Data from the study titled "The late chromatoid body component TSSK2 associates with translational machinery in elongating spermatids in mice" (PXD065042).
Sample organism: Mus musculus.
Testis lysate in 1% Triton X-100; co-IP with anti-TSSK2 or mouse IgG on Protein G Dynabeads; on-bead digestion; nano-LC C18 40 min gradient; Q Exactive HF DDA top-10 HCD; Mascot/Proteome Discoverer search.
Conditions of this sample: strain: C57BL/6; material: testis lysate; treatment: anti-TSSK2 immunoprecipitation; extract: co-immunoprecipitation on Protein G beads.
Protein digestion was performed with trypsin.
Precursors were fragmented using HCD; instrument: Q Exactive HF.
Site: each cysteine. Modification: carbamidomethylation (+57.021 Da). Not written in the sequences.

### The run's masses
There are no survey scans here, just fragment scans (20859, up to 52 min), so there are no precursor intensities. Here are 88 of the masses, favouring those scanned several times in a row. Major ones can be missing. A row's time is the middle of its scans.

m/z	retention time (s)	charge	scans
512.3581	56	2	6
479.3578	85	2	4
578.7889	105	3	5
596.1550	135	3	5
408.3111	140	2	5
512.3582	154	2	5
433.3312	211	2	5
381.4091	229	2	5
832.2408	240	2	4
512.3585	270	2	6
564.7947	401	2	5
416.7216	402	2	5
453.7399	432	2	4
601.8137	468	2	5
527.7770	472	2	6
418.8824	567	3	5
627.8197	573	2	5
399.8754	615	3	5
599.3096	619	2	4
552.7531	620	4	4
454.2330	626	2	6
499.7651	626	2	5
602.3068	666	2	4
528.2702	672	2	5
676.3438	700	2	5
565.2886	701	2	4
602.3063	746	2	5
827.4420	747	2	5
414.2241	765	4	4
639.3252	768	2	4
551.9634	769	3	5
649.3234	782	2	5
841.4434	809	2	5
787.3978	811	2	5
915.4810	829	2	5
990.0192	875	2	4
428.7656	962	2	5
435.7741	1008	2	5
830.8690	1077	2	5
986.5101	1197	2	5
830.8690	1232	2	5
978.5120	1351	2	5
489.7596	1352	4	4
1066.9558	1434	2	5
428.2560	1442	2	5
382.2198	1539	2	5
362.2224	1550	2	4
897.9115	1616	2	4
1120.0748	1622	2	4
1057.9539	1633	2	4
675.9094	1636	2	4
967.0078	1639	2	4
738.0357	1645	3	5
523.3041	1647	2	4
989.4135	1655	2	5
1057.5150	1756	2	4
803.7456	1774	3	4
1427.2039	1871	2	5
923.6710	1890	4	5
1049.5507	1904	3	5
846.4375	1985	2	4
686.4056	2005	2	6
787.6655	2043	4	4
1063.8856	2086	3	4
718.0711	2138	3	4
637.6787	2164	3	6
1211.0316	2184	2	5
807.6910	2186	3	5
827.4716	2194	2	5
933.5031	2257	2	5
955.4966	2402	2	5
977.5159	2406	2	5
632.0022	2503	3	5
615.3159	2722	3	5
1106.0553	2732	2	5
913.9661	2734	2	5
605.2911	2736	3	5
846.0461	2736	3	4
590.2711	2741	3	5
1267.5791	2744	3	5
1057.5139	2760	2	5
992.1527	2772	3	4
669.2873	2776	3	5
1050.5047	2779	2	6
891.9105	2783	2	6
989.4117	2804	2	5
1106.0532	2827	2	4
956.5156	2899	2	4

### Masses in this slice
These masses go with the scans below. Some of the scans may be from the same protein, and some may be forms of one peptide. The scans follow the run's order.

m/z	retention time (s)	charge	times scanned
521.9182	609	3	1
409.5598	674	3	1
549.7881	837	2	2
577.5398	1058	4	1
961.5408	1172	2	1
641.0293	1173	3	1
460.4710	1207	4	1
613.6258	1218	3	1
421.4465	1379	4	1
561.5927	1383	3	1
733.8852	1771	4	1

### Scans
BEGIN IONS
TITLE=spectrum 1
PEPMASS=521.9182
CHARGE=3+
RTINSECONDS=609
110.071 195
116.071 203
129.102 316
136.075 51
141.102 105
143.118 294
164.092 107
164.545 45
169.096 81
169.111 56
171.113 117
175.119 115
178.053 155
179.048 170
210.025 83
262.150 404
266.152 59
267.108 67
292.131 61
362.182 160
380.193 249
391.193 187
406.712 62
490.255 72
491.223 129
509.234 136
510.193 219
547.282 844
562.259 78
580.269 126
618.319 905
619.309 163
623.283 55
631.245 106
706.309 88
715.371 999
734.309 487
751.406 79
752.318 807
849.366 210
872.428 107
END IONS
Peak labels: Imm-H at 110.071; int. PA-CO at 141.102; int. PA at 169.096; y1 at 175.119; y2 at 262.150; int. PPA at 266.152; int. HE at 267.108; b3-H2O at 362.182; b3 at 380.193; y3 at 391.193; y8++ at 406.712; y4 at 490.255; b4-H2O at 491.223; b4 at 509.234; y5 at 547.282; b5-H2O at 562.259; b5 at 580.269; y6 at 618.319; y7 at 715.371; b7-H2O at 734.309; b7 at 752.318; b8 at 849.366
Likeliest peptide: EIHEAGDPPAGVESR
Match confidence: almost certain
Protein: Testis-specific serine kinase substrate (Tsks, O54887)

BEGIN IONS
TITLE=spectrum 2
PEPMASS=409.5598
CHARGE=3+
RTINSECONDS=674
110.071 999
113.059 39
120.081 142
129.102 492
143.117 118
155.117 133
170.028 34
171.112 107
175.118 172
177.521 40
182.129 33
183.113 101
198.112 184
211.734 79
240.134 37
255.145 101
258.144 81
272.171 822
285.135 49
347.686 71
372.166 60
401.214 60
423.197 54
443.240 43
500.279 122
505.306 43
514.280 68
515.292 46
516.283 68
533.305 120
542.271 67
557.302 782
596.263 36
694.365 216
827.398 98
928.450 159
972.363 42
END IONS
Peak labels: Imm-H at 110.071; Imm-F at 120.081; int. AV-CO at 143.117; int. AV at 171.112; y1 at 175.118; b2-H2O at 182.129; b2-NH3 at 183.113; int. AVS-H2O at 240.134; y2-NH3 at 255.145; int. AVS at 258.144; y2 at 272.171; int. FH at 285.135; y6++ at 347.686; int. SFH at 372.166; y3 at 401.214; int. HGVE at 423.197; y4 at 500.279; b5-H2O at 515.292; b5-NH3 at 516.283; b5 at 533.305; y5 at 557.302; y6 at 694.365; y8 at 928.450
Likeliest peptide: KAVSFHGVEPR
Match confidence: almost certain
Protein: Testis-specific serine kinase substrate (Tsks, O54887)

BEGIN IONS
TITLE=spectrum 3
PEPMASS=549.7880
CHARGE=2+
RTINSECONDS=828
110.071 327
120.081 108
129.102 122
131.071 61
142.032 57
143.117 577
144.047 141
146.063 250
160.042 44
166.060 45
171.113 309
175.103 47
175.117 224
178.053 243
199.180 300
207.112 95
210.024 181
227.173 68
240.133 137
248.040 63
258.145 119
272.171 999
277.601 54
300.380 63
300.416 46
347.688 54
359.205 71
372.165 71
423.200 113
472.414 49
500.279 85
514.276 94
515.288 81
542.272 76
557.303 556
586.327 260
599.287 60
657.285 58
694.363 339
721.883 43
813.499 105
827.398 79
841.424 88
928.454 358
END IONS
Against scan 2, this peptide measures about 128.10 Da lighter. Shared peaks include scan 2's y1, y2, y4, y5, y6, y6++ and y8.
Peak labels: Imm-H at 110.071; Imm-F at 120.081; a2 at 143.117; b2 at 171.113; y1 at 175.117; b3-H2O at 240.133; b3 at 258.145; y2 at 272.171; y6++ at 347.688; int. SFH at 372.165; int. HGVE at 423.200; y4 at 500.279; y9++ at 514.276; b5 at 542.272; y5 at 557.303; b6 at 599.287; y6 at 694.363; b8 at 827.398; y7 at 841.424; y8 at 928.454
Likeliest peptide: AVSFHGVEPR
Match confidence: almost certain
Protein: Testis-specific serine kinase substrate (Tsks, O54887)

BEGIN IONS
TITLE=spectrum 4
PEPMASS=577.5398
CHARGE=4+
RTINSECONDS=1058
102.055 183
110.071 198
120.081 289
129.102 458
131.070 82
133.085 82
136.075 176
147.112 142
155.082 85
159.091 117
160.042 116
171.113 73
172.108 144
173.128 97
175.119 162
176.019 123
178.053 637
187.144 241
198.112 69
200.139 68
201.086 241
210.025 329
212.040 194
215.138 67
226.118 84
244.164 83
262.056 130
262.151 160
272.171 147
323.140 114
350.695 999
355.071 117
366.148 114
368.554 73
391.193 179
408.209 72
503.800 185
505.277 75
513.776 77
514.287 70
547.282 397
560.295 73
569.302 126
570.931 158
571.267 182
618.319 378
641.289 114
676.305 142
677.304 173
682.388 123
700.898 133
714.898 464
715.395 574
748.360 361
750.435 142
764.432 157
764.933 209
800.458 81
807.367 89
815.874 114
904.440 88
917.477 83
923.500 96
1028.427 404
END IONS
Relative to scan 1, this peptide measures about 743.40 Da heavier. Recurring here: that scan's y1, y2, y3, y5 and y6.
Peak labels: Imm-E at 102.055; Imm-H at 110.071; Imm-W at 159.091; y1 at 175.119; a2 at 187.144; b2 at 215.138; y2 at 262.151; y3 at 391.193; y5 at 547.282; y6 at 618.319; b13++ at 748.360
Likeliest peptide: TIWQSKEIHEAGDPPAGVESR
Match confidence: highly likely
Protein: Testis-specific serine kinase substrate (Tsks, O54887)

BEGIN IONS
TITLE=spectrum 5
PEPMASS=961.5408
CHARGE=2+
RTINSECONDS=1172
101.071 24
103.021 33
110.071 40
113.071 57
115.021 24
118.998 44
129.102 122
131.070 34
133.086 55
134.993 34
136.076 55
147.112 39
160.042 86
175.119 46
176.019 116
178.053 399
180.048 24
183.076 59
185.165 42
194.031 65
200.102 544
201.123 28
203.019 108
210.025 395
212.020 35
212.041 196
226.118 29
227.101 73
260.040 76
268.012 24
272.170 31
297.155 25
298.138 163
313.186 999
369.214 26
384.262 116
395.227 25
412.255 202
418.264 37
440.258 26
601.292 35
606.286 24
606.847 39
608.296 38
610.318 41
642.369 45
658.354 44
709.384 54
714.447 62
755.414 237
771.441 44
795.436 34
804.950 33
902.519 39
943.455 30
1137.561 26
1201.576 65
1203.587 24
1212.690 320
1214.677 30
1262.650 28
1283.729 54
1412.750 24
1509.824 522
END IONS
Peak labels: Imm-Q at 101.071; y1-H2O at 129.102; y1 at 147.112; b2-NH3 at 183.076; b2 at 200.102; int. VT at 201.123; int. APG at 226.118; int. PE at 227.101; int. PEA at 298.138; b3 at 313.186; a4 at 384.262; b4-NH3 at 395.227; b4 at 412.255; y4 at 418.264; y13++ at 606.847; y14++ at 642.369; b7 at 709.384; y7 at 714.447; y16++ at 755.414; y17++ at 804.950; y9 at 902.519; y13 at 1212.690; y14 at 1283.729; y16 at 1509.824
Likeliest peptide: AQLVPEAPGGVTSPAKGITK picked at isotope +1
Match confidence: almost certain
Protein: Testis-specific serine kinase substrate (Tsks, O54887)

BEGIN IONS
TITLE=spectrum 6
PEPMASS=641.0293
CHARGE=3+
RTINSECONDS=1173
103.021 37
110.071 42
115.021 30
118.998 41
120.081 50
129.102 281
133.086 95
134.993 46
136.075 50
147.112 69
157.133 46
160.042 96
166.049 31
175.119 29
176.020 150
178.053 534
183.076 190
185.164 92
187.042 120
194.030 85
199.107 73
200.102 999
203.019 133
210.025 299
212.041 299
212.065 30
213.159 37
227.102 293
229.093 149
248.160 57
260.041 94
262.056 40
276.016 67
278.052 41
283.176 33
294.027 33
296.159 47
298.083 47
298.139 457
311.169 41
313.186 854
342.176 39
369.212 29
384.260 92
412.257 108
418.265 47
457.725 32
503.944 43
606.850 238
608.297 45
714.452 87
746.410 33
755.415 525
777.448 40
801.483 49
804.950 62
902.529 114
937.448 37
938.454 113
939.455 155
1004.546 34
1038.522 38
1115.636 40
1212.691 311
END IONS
Peak labels: y1-H2O at 129.102; y1 at 147.112; b2-NH3 at 183.076; int. LV-CO at 185.164; int. PE-CO at 199.107; b2 at 200.102; int. LV at 213.159; int. PE at 227.102; y2 at 248.160; b3-NH3 at 296.159; int. PEA at 298.139; int. PGGV at 311.169; b3 at 313.186; a4 at 384.260; b4 at 412.257; y4 at 418.265; y13++ at 606.850; y7 at 714.452; y16-H2O++ at 746.410; y16++ at 755.415; y8 at 801.483; y17++ at 804.950; y9 at 902.529; y12 at 1115.636; y13 at 1212.691
Likeliest peptide: AQLVPEAPGGVTSPAKGITK
Match confidence: almost certain
Protein: Testis-specific serine kinase substrate (Tsks, O54887)

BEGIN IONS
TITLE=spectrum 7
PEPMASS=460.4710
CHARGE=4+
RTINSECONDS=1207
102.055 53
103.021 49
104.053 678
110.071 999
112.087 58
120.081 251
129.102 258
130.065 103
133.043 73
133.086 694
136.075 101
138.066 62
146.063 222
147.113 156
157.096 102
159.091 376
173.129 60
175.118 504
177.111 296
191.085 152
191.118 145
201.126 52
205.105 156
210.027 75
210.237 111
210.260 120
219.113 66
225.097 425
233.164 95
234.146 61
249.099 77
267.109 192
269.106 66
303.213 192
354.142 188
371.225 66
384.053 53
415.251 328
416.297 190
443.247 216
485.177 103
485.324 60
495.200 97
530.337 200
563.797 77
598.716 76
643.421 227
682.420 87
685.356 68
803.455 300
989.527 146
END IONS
Peak labels: Imm-E at 102.055; Imm-M at 104.053; Imm-H at 110.071; Imm-R-NH3 at 112.087; Imm-C(cam) at 133.043; Imm-W at 159.091; y1 at 175.118; a2 at 191.085; int. SH at 225.097; int. HE-H2O at 249.099; int. HE at 267.109; int. MH at 269.106; y2 at 303.213; int. SHE at 354.142; y3 at 416.297; b4 at 485.177; int. HEPM at 495.200; y4 at 530.337; y8++ at 563.797; b9++ at 598.716; y5 at 643.421; y6 at 803.455; y7 at 989.527
Likeliest peptide: MSHEPMHWCLNLKR
Match confidence: almost certain
Protein: Testis-specific serine kinase substrate (Tsks, O54887)

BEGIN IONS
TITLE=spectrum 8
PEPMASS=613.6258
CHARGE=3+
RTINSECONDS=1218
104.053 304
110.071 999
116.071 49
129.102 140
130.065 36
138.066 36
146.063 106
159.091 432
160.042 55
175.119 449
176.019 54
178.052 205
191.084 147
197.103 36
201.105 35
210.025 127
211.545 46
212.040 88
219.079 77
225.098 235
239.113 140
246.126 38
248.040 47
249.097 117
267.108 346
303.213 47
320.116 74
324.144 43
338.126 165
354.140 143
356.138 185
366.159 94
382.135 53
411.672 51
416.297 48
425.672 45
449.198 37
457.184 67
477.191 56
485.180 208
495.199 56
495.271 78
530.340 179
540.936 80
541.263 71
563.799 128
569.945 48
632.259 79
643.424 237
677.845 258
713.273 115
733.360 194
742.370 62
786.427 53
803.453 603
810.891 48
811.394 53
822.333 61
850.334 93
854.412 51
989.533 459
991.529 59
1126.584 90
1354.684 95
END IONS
The same neutral mass as scan 7, at another charge and at about the same time. The peaks in common include scan 7's y1, y2, y3, y4, y5, y6, y7 and y8++.
Peak labels: Imm-M at 104.053; Imm-H at 110.071; Imm-W at 159.091; y1 at 175.119; a2 at 191.084; int. SH-CO at 197.103; b2 at 219.079; int. SH at 225.098; int. HE-CO at 239.113; int. HE-H2O at 249.097; int. HE at 267.108; y2 at 303.213; int. HW at 324.144; b3-H2O at 338.126; int. SHE at 354.140; b3 at 356.138; int. PMH at 366.159; y3 at 416.297; b7++ at 425.672; a4 at 457.184; b4 at 485.180; int. HEPM at 495.199; y7++ at 495.271; y4 at 530.340; y12+++ at 540.936; y8++ at 563.799; y13+++ at 569.945; y5 at 643.424; y10++ at 677.845; b6 at 713.273; y11-H2O++ at 733.360; y11++ at 742.370; y6-NH3 at 786.427; y6 at 803.453; y12++ at 810.891; y12++ iso1 at 811.394; a7 at 822.333; b7 at 850.334; y13++ at 854.412; y7 at 989.533; y8 at 1126.584; y10 at 1354.684
Likeliest peptide: MSHEPMHWCLNLKR
Match confidence: almost certain
Protein: Testis-specific serine kinase substrate (Tsks, O54887)

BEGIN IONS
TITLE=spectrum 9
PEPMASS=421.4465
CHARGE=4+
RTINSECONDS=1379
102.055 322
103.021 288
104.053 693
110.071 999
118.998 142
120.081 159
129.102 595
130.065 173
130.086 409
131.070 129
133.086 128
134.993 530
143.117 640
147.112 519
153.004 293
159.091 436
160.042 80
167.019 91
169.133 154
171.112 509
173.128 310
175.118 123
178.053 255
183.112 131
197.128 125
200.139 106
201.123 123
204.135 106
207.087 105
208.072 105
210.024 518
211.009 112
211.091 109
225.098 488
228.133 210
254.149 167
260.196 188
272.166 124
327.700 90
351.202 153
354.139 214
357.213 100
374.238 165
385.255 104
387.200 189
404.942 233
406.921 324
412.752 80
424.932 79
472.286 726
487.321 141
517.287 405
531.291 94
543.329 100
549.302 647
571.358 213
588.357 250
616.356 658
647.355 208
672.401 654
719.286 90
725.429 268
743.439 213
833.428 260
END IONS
Against scan 7, the neutral mass is about 156.10 Da lighter. Moved by the same mass: that scan's y2 to 147.112 (y1 here), y3 to 260.196 (y2 here), y4 to 374.238 (y3 here), y5 to 487.321 (y4 here), y6 to 647.355 (y5 here).
Peak labels: Imm-E at 102.055; Imm-M at 104.053; Imm-H at 110.071; y1-H2O at 129.102; y1-NH3 at 130.086; y1 at 147.112; Imm-W at 159.091; y2 at 260.196; int. SHE at 354.139; y3-NH3 at 357.213; y3 at 374.238; y4 at 487.321; y5 at 647.355; y6 at 833.428
Likeliest peptide: MSHEPMHWCLNLK
Match confidence: almost certain
Protein: Testis-specific serine kinase substrate (Tsks, O54887)

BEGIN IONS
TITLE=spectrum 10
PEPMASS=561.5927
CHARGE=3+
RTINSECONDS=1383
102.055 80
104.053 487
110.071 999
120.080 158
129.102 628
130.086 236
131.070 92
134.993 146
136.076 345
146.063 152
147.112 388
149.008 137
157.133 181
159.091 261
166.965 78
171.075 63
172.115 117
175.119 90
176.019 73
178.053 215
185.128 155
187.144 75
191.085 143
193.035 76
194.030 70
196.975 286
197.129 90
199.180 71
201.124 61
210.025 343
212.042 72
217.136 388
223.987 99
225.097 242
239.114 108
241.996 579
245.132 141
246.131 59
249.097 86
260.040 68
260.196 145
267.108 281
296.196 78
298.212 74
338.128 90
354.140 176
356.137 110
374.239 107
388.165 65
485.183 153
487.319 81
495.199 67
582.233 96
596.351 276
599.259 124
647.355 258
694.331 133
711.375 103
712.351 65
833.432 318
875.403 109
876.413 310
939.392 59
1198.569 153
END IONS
The same neutral mass as scan 9, at another charge and at about the same time. Recurring here: scan 9's y1, y2, y3, y4, y5 and y6.
Peak labels: Imm-E at 102.055; Imm-M at 104.053; Imm-H at 110.071; y1-H2O at 129.102; y1-NH3 at 130.086; y1 at 147.112; Imm-W at 159.091; a2 at 191.085; y2 at 260.196; b3-H2O at 338.128; int. SHE at 354.140; b3 at 356.137; y3 at 374.239; int. CLN at 388.165; b4 at 485.183; y4 at 487.319; int. HEPM at 495.199; b5 at 582.233; y5 at 647.355; y6 at 833.432
Likeliest peptide: MSHEPMHWCLNLK
Match confidence: almost certain
Protein: Testis-specific serine kinase substrate (Tsks, O54887)

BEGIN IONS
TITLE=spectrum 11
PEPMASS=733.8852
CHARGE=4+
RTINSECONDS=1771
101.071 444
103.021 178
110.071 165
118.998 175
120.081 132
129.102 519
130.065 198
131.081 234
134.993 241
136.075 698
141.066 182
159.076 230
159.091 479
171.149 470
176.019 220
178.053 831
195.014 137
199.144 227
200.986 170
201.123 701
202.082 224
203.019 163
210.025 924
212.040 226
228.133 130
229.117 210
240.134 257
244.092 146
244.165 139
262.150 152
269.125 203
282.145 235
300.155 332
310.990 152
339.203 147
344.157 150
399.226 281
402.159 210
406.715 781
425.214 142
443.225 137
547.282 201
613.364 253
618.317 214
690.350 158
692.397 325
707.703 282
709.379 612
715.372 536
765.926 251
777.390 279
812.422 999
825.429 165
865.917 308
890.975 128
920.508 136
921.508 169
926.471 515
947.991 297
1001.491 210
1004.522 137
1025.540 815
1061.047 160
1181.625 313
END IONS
Against scan 4, the neutral mass is about 625.38 Da heavier. Recurring here: scan 4's y2, y5 and y6. Shifted by that mass, divided by the ion's charge: that scan's b13++ to 1061.047 (b19++ here).
Peak labels: Imm-Q at 101.071; Imm-H at 110.071; Imm-W at 159.091; int. AGV at 228.133; int. AGD at 244.092; y2 at 262.150; b3-H2O at 282.145; b3 at 300.155; b4 at 399.226; y8++ at 406.715; y5 at 547.282; y6 at 618.317; b19+++ at 707.703; y7 at 715.372; y8 at 812.422; b19++ at 1061.047
Likeliest peptide: [Acetyl]-ASVVVKTIWQSKEIHEAGDPPAGVESR
Match confidence: highly likely
Protein: Testis-specific serine kinase substrate (Tsks, O54887)
Further peaks fit a co-eluting peptide: GTQGVVTNFEIFR (2+, m/z 734.38): b2 at 159.076; b4 at 344.157; b5 at 443.225; y6 at 825.429; y7 at 926.471; y8 at 1025.540; y10 at 1181.625

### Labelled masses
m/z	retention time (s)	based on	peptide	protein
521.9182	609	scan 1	EIHEAGDPPAGVESR	Tsks
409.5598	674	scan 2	KAVSFHGVEPR	Tsks
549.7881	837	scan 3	AVSFHGVEPR	Tsks
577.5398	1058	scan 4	TIWQSKEIHEAGDPPAGVESR	Tsks
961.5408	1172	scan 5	AQLVPEAPGGVTSPAKGITK picked at isotope +1	Tsks
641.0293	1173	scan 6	AQLVPEAPGGVTSPAKGITK	Tsks
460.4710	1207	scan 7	MSHEPMHWCLNLKR	Tsks
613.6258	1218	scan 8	MSHEPMHWCLNLKR	Tsks
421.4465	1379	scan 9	MSHEPMHWCLNLK	Tsks
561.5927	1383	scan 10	MSHEPMHWCLNLK	Tsks
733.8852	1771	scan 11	[Acetyl]-ASVVVKTIWQSKEIHEAGDPPAGVESR	Tsks

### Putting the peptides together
- Scans 1, 2, 3, 4, 5, 6, 7, 8, 9, 10 and 11: 8 peptides of Testis-specific serine kinase substrate (Tsks, O54887). These scans cover residues 2-48 and 51-75 of its 585 residues.